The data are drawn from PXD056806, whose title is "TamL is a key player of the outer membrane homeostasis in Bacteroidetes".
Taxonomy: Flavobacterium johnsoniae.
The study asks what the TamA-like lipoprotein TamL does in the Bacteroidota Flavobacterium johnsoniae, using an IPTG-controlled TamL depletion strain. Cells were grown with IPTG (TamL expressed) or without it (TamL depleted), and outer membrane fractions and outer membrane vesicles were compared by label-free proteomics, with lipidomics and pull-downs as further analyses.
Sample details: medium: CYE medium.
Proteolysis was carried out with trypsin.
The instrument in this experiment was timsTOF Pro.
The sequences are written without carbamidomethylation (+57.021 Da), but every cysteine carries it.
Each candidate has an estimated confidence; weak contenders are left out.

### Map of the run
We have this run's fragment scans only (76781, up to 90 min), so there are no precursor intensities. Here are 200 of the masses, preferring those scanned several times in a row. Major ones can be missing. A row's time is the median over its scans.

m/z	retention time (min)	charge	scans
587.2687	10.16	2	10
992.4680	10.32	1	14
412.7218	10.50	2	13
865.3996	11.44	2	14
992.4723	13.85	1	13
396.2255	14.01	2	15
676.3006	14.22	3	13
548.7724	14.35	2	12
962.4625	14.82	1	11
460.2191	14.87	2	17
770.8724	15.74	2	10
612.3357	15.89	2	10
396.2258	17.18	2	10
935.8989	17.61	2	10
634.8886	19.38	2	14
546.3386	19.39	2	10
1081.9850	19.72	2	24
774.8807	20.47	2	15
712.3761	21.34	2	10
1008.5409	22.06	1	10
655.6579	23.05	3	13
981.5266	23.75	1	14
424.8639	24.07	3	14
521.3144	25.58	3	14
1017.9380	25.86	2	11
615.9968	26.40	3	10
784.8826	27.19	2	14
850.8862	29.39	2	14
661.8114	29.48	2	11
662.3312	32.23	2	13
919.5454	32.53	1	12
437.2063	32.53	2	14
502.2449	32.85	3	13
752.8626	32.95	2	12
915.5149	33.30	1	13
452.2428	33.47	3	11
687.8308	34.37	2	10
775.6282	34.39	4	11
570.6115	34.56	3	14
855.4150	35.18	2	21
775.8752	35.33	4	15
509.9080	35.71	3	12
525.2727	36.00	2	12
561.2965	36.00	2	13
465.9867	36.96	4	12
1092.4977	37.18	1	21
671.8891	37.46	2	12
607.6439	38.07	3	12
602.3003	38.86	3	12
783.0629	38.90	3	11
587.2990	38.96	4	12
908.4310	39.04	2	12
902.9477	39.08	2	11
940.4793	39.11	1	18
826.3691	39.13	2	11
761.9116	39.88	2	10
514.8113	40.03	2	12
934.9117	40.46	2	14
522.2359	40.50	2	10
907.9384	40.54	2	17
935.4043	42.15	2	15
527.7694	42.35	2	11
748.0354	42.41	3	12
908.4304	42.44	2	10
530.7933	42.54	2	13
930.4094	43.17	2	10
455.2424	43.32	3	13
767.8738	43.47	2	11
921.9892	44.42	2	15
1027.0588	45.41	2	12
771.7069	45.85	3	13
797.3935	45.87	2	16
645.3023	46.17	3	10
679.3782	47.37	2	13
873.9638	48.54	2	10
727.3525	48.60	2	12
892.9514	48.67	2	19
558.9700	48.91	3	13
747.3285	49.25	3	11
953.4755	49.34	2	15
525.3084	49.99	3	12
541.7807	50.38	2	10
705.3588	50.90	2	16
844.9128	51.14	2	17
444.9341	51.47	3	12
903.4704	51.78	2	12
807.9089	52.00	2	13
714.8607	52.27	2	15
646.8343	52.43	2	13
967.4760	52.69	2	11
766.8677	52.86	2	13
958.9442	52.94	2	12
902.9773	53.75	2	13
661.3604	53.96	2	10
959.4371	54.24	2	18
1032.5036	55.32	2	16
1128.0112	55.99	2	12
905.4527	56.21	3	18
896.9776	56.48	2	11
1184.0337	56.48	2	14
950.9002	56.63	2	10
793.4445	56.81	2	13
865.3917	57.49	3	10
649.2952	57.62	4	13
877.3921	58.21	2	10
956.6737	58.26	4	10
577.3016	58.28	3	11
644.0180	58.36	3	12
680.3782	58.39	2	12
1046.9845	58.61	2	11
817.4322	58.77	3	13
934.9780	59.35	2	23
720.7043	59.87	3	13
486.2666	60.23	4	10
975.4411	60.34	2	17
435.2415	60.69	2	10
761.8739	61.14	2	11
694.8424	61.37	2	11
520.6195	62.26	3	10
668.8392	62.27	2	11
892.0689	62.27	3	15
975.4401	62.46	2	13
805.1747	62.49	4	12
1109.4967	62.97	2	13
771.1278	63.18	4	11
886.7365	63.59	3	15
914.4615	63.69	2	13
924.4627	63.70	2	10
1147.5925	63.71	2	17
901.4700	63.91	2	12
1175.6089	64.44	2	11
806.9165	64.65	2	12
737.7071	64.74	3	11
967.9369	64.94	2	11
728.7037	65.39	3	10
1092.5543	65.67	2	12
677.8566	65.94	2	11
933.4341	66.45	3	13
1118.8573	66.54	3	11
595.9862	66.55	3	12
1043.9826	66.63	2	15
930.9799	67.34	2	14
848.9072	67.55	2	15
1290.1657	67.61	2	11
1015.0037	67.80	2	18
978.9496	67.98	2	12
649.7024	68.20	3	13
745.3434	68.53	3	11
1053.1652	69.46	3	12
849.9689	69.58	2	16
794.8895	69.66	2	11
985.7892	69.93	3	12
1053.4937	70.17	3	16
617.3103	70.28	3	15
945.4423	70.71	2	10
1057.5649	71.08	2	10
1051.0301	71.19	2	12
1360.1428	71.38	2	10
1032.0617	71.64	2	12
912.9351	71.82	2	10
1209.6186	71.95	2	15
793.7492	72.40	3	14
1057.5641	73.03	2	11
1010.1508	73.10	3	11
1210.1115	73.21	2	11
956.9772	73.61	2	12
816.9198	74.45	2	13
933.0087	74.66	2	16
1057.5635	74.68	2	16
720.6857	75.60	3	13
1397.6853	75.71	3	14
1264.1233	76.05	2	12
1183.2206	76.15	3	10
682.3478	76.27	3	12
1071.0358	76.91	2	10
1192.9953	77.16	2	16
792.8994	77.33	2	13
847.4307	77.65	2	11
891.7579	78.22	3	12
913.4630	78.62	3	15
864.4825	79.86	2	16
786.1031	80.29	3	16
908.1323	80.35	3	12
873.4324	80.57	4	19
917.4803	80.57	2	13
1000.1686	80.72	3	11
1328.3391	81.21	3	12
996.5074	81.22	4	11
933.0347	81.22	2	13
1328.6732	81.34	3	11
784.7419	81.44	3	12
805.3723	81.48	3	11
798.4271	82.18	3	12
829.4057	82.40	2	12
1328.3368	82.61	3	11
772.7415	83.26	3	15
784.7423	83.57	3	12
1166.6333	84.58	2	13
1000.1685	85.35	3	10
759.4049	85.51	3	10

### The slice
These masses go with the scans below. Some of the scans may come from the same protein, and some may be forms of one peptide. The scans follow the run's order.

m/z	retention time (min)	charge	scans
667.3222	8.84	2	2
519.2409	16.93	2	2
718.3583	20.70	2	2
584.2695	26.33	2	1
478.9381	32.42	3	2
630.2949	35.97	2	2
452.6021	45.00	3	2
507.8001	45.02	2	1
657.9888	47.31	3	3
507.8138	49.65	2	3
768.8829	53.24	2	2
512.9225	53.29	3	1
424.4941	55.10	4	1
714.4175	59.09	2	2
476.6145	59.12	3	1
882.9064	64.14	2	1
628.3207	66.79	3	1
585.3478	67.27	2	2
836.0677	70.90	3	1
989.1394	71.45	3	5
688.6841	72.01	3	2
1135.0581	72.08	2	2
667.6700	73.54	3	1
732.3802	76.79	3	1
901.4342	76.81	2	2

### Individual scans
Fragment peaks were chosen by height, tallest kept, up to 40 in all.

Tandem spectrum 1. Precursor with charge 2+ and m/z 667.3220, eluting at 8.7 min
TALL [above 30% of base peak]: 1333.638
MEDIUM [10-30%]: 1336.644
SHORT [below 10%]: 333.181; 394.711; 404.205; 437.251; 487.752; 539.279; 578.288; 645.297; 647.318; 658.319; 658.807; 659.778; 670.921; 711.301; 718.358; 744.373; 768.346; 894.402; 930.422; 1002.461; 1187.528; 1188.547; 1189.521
Ions assigned:
  333.181 y3
  645.297 b6
  744.373 b7
  930.422 b9
  1187.528 b12
  658.319 precursor-H2O^2
  658.807 precursor-NH3^2
  1333.638 precursor
Sequence: STNRADVADAADK
Posterior probability: 90%
Next best: nothing close
Source protein: Aconitate hydratase A (Fjoh_1952, A5FII8)

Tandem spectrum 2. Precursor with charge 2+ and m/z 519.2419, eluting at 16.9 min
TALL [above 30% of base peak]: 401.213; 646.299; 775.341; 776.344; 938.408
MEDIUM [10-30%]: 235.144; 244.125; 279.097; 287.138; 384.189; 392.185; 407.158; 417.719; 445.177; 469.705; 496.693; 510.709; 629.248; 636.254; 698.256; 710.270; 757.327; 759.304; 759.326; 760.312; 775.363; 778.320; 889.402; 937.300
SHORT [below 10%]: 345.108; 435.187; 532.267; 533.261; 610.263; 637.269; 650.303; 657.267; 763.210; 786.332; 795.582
Ions assigned:
  401.213 y3
  646.299 y5
  775.341 y6
  938.408 y7
  469.705 y7^2
  392.185 b3
  637.269 b5
  287.138 y2-NH3
  384.189 y3-NH3
  757.327 y6-H2O
  235.144 a2
  407.158 int(YEN)
Sequence: VYENMPER
Posterior probability: 99%
Next best: nothing close
Source protein: Aconitate hydratase A (Fjoh_1952, A5FII8)

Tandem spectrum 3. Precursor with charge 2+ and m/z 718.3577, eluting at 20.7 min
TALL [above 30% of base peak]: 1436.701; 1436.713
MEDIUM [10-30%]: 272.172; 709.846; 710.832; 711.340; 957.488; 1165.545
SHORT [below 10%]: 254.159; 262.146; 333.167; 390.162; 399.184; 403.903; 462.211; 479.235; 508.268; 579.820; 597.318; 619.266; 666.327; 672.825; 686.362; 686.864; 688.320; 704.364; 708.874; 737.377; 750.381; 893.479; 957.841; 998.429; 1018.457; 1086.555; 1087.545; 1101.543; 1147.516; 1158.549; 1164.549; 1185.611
Ions assigned:
  272.172 y2
  957.488 y9
  479.235 b4
  1164.549 b11
  254.159 y2-H2O
  893.479 y9-CH4SO
  333.167 b3-H2O
  462.211 b4-NH3
  1147.516 b11-NH3
  686.362 precursor-CH4SO^2
  709.846 precursor-NH3^2
  686.864 precursor-CH4SO^2 iso1
Sequence: NHVQPIGM[Oxidation]GVDPR
Posterior probability: 60%
Next best: nothing close
Source protein: Pyruvate dehydrogenase E1 component subunit alpha (pdhA, A0A1M5GET3), if the peptide is right

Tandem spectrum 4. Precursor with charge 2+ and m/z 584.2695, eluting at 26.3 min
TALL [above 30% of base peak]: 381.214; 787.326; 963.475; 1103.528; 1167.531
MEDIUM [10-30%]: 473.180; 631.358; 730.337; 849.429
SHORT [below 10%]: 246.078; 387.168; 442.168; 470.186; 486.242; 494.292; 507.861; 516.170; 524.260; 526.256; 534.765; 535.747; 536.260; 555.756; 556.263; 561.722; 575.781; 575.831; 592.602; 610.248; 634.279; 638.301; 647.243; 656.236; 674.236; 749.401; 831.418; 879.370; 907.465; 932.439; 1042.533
Ions assigned:
  381.214 y3
  494.292 y4
  631.358 y5
  849.429 y7
  963.475 y9
  555.756 y10^2
  674.236 b7
  787.326 b8
  831.418 y7-H2O
  473.180 b6-CH4SO
  656.236 b7-H2O
  1167.531 precursor
Sequence: GM[Oxidation]GGSMHIFSK
Posterior probability: 99%
Next best: nothing close
Source protein: Pyruvate dehydrogenase E1 component subunit alpha (pdhA, A0A1M5GET3)

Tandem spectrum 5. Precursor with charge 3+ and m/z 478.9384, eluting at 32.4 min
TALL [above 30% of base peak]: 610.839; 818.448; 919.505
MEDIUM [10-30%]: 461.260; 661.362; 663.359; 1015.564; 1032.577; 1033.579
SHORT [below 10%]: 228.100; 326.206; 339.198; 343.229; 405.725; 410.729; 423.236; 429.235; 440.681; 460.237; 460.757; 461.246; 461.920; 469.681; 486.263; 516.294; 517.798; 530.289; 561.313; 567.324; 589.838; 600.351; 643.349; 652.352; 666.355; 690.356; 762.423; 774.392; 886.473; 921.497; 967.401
Ions assigned: nothing assigned
Sequence: not identified

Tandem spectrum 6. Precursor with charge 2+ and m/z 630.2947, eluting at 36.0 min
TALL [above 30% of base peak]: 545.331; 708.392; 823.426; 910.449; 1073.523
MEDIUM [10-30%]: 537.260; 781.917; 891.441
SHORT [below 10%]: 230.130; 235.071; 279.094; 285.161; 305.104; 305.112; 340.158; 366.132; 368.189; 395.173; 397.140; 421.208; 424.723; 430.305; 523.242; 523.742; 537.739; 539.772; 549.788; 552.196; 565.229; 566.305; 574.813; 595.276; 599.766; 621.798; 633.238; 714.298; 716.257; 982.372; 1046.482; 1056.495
Ions assigned:
  823.426 y7
  910.449 y8
Sequence: TTM[Oxidation]SANRSYGR
Posterior probability: 30%
Next best: nothing close
Source protein: Glycosyl hydrolase (BKM63_14285, A0A1J7CJD7), if the peptide is right

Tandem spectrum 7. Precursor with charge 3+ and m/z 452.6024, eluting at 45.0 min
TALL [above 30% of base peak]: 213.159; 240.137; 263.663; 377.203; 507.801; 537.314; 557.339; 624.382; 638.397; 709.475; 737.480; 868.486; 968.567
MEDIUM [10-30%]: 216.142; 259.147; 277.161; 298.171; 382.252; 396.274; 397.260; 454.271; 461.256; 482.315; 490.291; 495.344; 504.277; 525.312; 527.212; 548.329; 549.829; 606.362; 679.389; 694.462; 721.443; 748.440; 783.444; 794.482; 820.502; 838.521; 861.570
Ions assigned:
  377.203 y3
  490.291 y4
  507.801 y9^2
  557.339 y10^2
  548.329 y10-H2O^2
  537.314 b5-H2O
  748.440 b7-NH3
Sequence: ELVGRPLTLTEK
Posterior probability: 45%
Next best: EIVGRPLTLTEK, probability 45%
The sequence fits with Ile and with Leu.
Source protein: Aconitate hydratase A (Fjoh_1952, A5FII8)

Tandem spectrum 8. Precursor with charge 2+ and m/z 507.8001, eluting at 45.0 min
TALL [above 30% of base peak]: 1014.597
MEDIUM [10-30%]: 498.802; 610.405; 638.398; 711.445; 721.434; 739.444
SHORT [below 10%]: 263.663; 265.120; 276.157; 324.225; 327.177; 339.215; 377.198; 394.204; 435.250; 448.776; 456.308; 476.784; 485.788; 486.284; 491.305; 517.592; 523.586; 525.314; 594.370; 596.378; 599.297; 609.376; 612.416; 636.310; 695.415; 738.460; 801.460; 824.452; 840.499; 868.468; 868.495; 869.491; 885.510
Ions assigned:
  276.157 y2
  377.198 y3
  801.460 y7
  525.314 b5
  638.398 b6
  739.444 b7
  868.495 b8
  721.434 b7-H2O
  610.405 a6
  498.802 precursor-H2O^2
  1014.597 precursor
Sequence: GRPLTLTEK
Posterior probability: 98%
Next best: nothing close
Source protein: Aconitate hydratase A (Fjoh_1952, A5FII8)

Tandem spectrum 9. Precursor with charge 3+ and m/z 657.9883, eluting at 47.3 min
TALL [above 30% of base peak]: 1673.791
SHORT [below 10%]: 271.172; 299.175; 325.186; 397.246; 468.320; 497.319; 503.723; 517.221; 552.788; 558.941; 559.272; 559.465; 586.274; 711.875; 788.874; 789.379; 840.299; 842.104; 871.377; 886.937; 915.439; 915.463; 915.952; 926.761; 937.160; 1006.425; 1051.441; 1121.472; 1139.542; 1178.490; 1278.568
Ions assigned:
  1006.425 y9
  503.723 y9^2
  1121.472 y10
  1178.490 y11
  788.874 y15^2
  1673.791 y16
  886.937 y17^2
  915.439 y18^2
  299.175 b4
  325.186 int(AGVP)
  397.246 int(VPSI)
  789.379 y15^2 iso1
Sequence: AAGVPSIVVGDHNYGEGSSR
Posterior probability: 90%
Next best: nothing close
Source protein: Aconitate hydratase A (Fjoh_1952, A5FII8)

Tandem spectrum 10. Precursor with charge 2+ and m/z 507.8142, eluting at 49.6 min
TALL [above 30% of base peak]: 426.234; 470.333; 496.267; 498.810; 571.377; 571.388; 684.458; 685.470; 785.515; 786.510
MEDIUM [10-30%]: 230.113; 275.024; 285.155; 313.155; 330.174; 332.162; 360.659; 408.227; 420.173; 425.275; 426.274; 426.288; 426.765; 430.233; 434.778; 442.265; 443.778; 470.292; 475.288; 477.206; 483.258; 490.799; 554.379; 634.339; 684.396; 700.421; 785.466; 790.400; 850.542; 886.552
Ions assigned:
  470.333 y4
  571.377 y5
  684.458 y6
  785.515 y7
  886.552 y8
  443.778 y8^2
  230.113 b3
  434.778 y8-H2O^2
  470.292 y9-H2O^2
  313.155 b4-H2O
  426.234 b5-H2O
  498.810 precursor-H2O^2
  425.275 int(ITPI)
Sequence: GATTITPILK
Posterior probability: 99%
Next best: nothing close
Source protein: Uncharacterized protein (Fjoh_3614, A5FDT9)

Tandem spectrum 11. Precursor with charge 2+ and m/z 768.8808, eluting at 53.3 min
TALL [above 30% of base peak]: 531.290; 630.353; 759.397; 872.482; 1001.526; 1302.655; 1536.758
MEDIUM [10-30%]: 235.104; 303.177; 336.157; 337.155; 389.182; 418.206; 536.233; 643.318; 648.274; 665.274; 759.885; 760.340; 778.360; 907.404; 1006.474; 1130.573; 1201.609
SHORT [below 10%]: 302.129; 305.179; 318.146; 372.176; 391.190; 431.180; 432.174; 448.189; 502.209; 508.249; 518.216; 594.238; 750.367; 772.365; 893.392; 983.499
Ions assigned:
  303.177 y2
  418.206 y3
  531.290 y4
  630.353 y5
  759.397 y6
  872.482 y7
  1001.526 y8
  1130.573 y9
  1201.609 y10
  1302.655 y11
  235.104 b2
  336.157 b3
  536.233 b5
  665.274 b6
  778.360 b7
  907.404 b8
  1006.474 b9
  983.499 y8-H2O
  643.318 y11-NH3^2
  318.146 b3-H2O
  389.182 b4-H2O
  518.216 b5-H2O
  760.340 b7-H2O
  750.367 a7
  759.885 precursor-H2O^2
  1536.758 precursor
  372.176 int(EEI)
  431.180 int(TAEE)
Sequence: YATAEEIEVIDQR
Posterior probability: 99%
Next best: nothing close
Source protein: Pyruvate dehydrogenase E1 component subunit alpha (pdhA, A0A1M5GET3)

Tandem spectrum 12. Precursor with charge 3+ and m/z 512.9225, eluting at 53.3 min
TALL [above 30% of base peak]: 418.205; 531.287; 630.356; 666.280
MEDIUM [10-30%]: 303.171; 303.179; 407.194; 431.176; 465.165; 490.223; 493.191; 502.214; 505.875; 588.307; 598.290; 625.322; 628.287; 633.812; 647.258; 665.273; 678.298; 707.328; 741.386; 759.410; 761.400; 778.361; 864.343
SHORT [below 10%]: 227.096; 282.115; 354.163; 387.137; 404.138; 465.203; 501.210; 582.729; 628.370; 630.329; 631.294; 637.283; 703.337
Same neutral mass as scan 11, at another charge and at about the same time. The peaks in common include that scan's b6, b7, y2, y3, y4, y5 and y6.
Ions assigned:
  303.179 y2
  418.205 y3
  531.287 y4
  630.356 y5
  759.410 y6
  407.194 b4
  665.273 b6
  778.361 b7
  741.386 y6-H2O
  647.258 b6-H2O
  637.283 a6
  431.176 int(TAEE)
Sequence: YATAEEIEVIDQR
Posterior probability: 99%
Next best: nothing close
Source protein: Pyruvate dehydrogenase E1 component subunit alpha (pdhA, A0A1M5GET3)

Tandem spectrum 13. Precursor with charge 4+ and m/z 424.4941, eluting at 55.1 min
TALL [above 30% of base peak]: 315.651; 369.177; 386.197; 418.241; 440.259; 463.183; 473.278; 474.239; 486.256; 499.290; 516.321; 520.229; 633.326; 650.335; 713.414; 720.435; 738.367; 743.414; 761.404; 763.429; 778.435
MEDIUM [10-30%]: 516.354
Ions assigned:
  516.321 y4
  761.404 b6
  386.197 y3-NH3
  499.290 y4-NH3
  743.414 b6-H2O
  486.256 int(EDKL)
Sequence: KFEDKLAALYIQQK
Posterior probability: 60%
Next best: nothing close
Source protein: Pyruvate dehydrogenase E1 component subunit alpha (pdhA, A0A1M5GET3), if the peptide is right

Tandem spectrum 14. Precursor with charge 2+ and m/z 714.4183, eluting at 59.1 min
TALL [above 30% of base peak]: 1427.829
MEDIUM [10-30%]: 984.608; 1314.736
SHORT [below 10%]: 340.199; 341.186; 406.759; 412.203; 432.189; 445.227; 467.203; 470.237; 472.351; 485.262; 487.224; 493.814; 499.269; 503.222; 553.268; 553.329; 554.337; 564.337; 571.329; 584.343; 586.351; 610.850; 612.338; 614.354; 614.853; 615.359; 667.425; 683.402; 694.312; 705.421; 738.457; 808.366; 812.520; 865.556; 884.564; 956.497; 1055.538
Ions assigned:
  472.351 y4
  812.520 y7
  406.759 y7^2
  984.608 y9
  614.354 y11^2
  1314.736 y12
  956.497 b9
  1055.538 b10
  865.556 y8-H2O
  470.237 b9-NH3^2
  705.421 precursor-H2O^2
  1427.829 precursor
  432.189 int(SGWT)
  553.329 int(PKDVI)
  614.853 y11^2 iso1
  615.359 y11^2 iso2
Sequence: LSGWTAPKDVILK
Posterior probability: 99%
Next best: nothing close
Source protein: Aconitate hydratase A (Fjoh_1952, A5FII8)

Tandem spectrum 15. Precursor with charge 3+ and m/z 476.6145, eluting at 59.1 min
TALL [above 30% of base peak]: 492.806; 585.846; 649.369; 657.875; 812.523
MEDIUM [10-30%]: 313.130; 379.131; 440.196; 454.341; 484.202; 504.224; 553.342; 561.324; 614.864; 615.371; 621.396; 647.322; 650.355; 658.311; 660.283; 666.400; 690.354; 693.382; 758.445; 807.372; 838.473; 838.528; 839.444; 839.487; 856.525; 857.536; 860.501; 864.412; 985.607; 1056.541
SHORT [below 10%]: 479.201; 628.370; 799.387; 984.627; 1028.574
Ions assigned:
  812.523 y7
  492.806 y9^2
  585.846 y10^2
  657.875 y12^2
  454.341 y4-H2O
  649.369 y12-NH3^2
Sequence: LSGWTAPKDVILK
Posterior probability: 90%
Next best: nothing close
Source protein: Aconitate hydratase A (Fjoh_1952, A5FII8)

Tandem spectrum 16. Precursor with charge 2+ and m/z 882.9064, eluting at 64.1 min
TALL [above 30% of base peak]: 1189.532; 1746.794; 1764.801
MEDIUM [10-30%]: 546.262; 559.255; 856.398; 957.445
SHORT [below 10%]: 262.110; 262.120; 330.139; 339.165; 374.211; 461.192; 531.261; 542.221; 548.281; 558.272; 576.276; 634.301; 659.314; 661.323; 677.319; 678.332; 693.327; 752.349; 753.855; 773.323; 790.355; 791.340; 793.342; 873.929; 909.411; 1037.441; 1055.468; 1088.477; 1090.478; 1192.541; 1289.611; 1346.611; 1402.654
Ions assigned:
  374.211 y4
  546.262 y6
  693.327 y7
  856.398 y8
  957.445 y9
  1088.477 y10
  1189.532 y11
  1402.654 y14
  752.349 y15^2
  262.120 b2
  576.276 b6
  677.319 b7
  909.411 b9
  558.272 b6-H2O
  559.255 b6-NH3
  659.314 b7-H2O
  790.355 b8-H2O
  791.340 b8-NH3
  1055.468 b10-NH3
  548.281 a6
  1764.801 precursor
  330.139 int(NTGG)
Sequence: FNTGGVTMTYFGDGAAR
Posterior probability: 99%
Next best: nothing close
Source protein: Pyruvate dehydrogenase E1 component subunit alpha (pdhA, A0A1M5GET3)

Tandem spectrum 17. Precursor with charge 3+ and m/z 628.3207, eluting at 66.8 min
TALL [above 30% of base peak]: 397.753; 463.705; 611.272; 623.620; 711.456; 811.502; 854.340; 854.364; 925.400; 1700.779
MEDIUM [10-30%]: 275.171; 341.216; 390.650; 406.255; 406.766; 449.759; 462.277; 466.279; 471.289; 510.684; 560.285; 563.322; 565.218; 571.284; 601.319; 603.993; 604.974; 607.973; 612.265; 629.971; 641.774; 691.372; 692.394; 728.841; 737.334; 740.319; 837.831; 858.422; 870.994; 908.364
Ions assigned:
  611.272 y5
  740.319 y6
  854.364 y7
  925.400 y8
  728.841 y13^2
  811.502 b8
  406.255 b8^2
  908.364 y8-NH3
  397.753 b8-NH3^2
  471.289 b9-NH3^2
  563.322 b11-H2O^2
Sequence: KQGLLGLTFANEADYDK
Posterior probability: 90%
Next best: nothing close
Source protein: Aconitate hydratase A (Fjoh_1952, A5FII8)

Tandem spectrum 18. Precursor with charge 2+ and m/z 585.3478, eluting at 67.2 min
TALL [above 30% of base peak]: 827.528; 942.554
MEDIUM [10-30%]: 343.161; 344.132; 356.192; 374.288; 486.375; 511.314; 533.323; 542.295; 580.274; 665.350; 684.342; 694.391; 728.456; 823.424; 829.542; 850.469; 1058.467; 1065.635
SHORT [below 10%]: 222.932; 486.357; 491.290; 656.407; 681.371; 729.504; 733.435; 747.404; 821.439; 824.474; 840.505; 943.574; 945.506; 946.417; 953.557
Ions assigned:
  486.357 y4
  728.456 y7
  827.528 y8
  942.554 y9
  343.161 b3
  684.342 b7
  356.192 int(GNAL)
Sequence: NIDVGNALLIK
Posterior probability: 90%
Next best: nothing close
Source protein: Uncharacterized protein (Fjoh_3614, A5FDT9)

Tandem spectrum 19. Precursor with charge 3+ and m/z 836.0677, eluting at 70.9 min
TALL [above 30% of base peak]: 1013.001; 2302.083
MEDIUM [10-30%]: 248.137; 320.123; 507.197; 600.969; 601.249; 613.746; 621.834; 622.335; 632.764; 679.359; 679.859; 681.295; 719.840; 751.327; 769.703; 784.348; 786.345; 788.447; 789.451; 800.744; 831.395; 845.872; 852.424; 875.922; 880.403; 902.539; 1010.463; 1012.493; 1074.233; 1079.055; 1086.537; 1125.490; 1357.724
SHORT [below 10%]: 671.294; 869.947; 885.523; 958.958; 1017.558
Ions assigned: nothing assigned
Sequence: no peptide assigned

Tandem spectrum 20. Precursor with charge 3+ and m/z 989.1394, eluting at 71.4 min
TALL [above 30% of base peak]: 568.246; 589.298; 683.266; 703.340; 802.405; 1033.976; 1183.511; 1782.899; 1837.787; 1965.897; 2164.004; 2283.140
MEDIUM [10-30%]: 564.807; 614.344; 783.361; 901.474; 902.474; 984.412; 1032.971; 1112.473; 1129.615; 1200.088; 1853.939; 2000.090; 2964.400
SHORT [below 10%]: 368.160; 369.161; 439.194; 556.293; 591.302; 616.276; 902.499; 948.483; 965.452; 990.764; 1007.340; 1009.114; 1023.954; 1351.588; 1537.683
Ions assigned:
  589.298 y5
  703.340 y6
  802.405 y7
  901.474 y8
  564.807 y10^2
  614.344 y11^2
  1782.899 y18
  1853.939 y19
  2283.140 y23
  368.160 b3
  439.194 b4
  568.246 b5
  683.266 b6
  984.412 b9
  1112.473 b10
  1183.511 b11
  1351.588 b13
  1537.683 b15
  1837.787 b19
  1965.897 b20
  2164.004 b22
  556.293 y10-NH3^2
Sequence: GFYAEDPGFQAPAADGSGVQVVVNPTSER
Posterior probability: 99%
Next best: nothing close
Source protein: Aconitate hydratase A (Fjoh_1952, A5FII8)

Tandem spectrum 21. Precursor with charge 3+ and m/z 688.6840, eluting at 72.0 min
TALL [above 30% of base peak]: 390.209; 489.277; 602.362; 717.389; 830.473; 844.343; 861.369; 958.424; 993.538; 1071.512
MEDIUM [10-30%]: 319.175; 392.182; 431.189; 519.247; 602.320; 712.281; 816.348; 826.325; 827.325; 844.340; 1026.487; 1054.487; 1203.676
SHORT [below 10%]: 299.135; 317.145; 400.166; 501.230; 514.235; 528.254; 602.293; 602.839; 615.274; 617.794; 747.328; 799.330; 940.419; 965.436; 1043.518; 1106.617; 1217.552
Ions assigned: nothing assigned
Sequence: no peptide assigned

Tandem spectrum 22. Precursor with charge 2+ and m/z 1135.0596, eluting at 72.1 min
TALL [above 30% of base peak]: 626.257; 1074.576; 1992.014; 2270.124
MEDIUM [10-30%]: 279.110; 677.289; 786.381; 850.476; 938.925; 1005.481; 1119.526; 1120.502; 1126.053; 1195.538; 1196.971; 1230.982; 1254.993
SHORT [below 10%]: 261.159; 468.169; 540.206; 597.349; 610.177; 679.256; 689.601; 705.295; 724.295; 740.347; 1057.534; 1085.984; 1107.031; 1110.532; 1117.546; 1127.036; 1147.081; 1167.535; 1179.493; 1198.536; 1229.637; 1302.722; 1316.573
Ions assigned:
  1074.576 y10
  1992.014 y18
  626.257 b5
  1195.538 b10
  1057.534 y10-NH3
  1167.535 a10
  1126.053 precursor-H2O^2
Sequence: NYSNFLNNDIPQISSSTNIK
Posterior probability: 60%
Next best: nothing close
Source protein: Hypothetical lipoprotein (Fjoh_3272, A5FET3), if the peptide is right

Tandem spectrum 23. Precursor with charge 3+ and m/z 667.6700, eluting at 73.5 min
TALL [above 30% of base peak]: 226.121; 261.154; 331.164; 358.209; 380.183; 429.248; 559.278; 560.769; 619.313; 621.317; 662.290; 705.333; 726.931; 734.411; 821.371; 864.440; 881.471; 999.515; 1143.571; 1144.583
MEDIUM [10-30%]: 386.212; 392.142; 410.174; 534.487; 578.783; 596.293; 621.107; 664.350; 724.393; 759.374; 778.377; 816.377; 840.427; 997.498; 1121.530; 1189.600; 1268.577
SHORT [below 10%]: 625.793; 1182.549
Ions assigned:
  261.154 y2
  621.317 y6
  734.411 y7
  881.471 y8
  1143.571 y10
  429.248 b4
  759.374 b7
  380.183 b7^2
  560.769 b10^2
  331.164 y3-NH3
  864.440 y8-NH3
  778.377 y14-NH3^2
  840.427 b8-H2O
  625.793 b11-NH3^2
  358.209 int(KTQ)
  410.174 int(FDF)
Sequence: AKTQSNEVFDFLSSVSNK
Posterior probability: 90%
Next best: nothing close
Source protein: Aconitate hydratase A (Fjoh_1952, A5FII8)

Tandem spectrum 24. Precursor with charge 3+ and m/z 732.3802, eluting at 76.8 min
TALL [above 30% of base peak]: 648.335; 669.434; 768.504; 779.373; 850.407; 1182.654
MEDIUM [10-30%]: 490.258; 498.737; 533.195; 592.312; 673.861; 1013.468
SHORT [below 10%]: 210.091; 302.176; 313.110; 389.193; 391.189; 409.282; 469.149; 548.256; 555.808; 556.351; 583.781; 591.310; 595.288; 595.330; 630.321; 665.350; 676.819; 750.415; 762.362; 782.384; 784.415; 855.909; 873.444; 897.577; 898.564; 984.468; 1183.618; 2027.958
Ions assigned:
  490.258 y4
  591.310 y5
  648.335 y6
  779.373 y7
  850.407 y8
  1013.468 y9
  409.282 b4
  556.351 b5
  669.434 b6
  768.504 b7
  1182.654 b11
  630.321 y6-H2O
Sequence: LPVVFIVENNGYAMGTSVER
Posterior probability: 99%
Next best: nothing close
Source protein: Pyruvate dehydrogenase E1 component subunit alpha (pdhA, A0A1M5GET3)

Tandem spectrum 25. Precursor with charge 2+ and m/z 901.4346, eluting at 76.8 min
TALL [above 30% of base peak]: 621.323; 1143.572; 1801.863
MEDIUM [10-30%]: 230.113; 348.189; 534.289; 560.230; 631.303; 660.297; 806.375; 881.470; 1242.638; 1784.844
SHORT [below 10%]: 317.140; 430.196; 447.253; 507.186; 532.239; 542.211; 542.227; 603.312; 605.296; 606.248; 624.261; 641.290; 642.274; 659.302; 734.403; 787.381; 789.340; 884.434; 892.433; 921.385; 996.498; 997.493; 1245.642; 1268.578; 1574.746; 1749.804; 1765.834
Relative to scan 23, this peptide measures about 199.13 Da lighter. Recurring here: scan 23's y6, y7, y8 and y10. Shifted by that mass: scan 23's b4 to 230.113 (b2 here), b7 to 560.230 (b5 here).
Ions assigned:
  348.189 y3
  447.253 y4
  534.289 y5
  621.323 y6
  734.403 y7
  881.470 y8
  996.498 y9
  1143.572 y10
  1242.638 y11
  230.113 b2
  317.140 b3
  560.230 b5
  659.302 b6
  806.375 b7
  921.385 b8
  1268.578 b11
  603.312 y6-H2O
  542.227 b5-H2O
  641.290 b6-H2O
  642.274 b6-NH3
  789.340 b7-NH3
  532.239 a5
  631.303 a6
  892.433 precursor-H2O^2
  1801.863 precursor
  430.196 int(SNEV)
  997.493 y9 iso1
Sequence: TQSNEVFDFLSSVSNK
Posterior probability: 99%
Next best: nothing close
Source protein: Aconitate hydratase A (Fjoh_1952, A5FII8)

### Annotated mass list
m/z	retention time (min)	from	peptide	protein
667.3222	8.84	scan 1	STNRADVADAADK	Aconitate hydratase A (A5FII8)
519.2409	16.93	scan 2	VYENMPER	Aconitate hydratase A (A5FII8)
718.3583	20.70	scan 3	NHVQPIGM[Oxidation]GVDPR (uncertain)	pdhA, if the peptide is right
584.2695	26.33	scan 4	GM[Oxidation]GGSMHIFSK	pdhA
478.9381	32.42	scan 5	unknown	-
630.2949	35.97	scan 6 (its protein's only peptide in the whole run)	TTM[Oxidation]SANRSYGR (only a guess)	Glycosyl hydrolase (A0A1J7CJD7), if the peptide is right (rests on one peptide)
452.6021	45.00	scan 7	ELVGRPLTLTEK (I or L uncertain)	Aconitate hydratase A (A5FII8)
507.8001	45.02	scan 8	GRPLTLTEK	Aconitate hydratase A (A5FII8)
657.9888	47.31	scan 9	AAGVPSIVVGDHNYGEGSSR	Aconitate hydratase A (A5FII8)
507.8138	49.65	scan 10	GATTITPILK	Uncharacterized protein (A5FDT9)
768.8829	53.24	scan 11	YATAEEIEVIDQR	pdhA
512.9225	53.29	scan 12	YATAEEIEVIDQR	pdhA
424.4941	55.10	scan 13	KFEDKLAALYIQQK (uncertain)	pdhA, if the peptide is right
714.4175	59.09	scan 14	LSGWTAPKDVILK	Aconitate hydratase A (A5FII8)
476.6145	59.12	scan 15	LSGWTAPKDVILK	Aconitate hydratase A (A5FII8)
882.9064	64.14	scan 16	FNTGGVTMTYFGDGAAR	pdhA
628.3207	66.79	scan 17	KQGLLGLTFANEADYDK	Aconitate hydratase A (A5FII8)
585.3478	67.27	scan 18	NIDVGNALLIK	Uncharacterized protein (A5FDT9)
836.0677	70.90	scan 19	unknown	-
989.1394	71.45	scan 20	GFYAEDPGFQAPAADGSGVQVVVNPTSER	Aconitate hydratase A (A5FII8)
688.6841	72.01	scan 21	unknown	-
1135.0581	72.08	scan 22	NYSNFLNNDIPQISSSTNIK (uncertain)	Hypothetical lipoprotein (A5FET3), if the peptide is right
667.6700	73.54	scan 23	AKTQSNEVFDFLSSVSNK	Aconitate hydratase A (A5FII8)
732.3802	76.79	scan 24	LPVVFIVENNGYAMGTSVER	pdhA
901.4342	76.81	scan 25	TQSNEVFDFLSSVSNK	Aconitate hydratase A (A5FII8)

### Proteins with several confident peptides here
- Scans 1, 2, 7, 8, 9, 14, 15, 17, 20, 23 and 25: 10 peptides of Aconitate hydratase A (Fjoh_1952, A5FII8). These scans cover residues 22-29, 35-46, 122-139, 217-229, 288-300, 521-549, 637-656 and 686-702 of its 765 residues.
- Scans 4, 11, 12, 16 and 24: 4 peptides of Pyruvate dehydrogenase E1 component subunit alpha (pdhA, A0A1M5GET3). These scans cover residues 97-107, 135-151, 167-186 and 280-292 of its 332 residues. Scans 3 and 13 may belong here too.
- Scans 10 and 18: 2 peptides of Uncharacterized protein (Fjoh_3614, A5FDT9). These scans cover residues 19-29 and 135-144 of its 150 residues.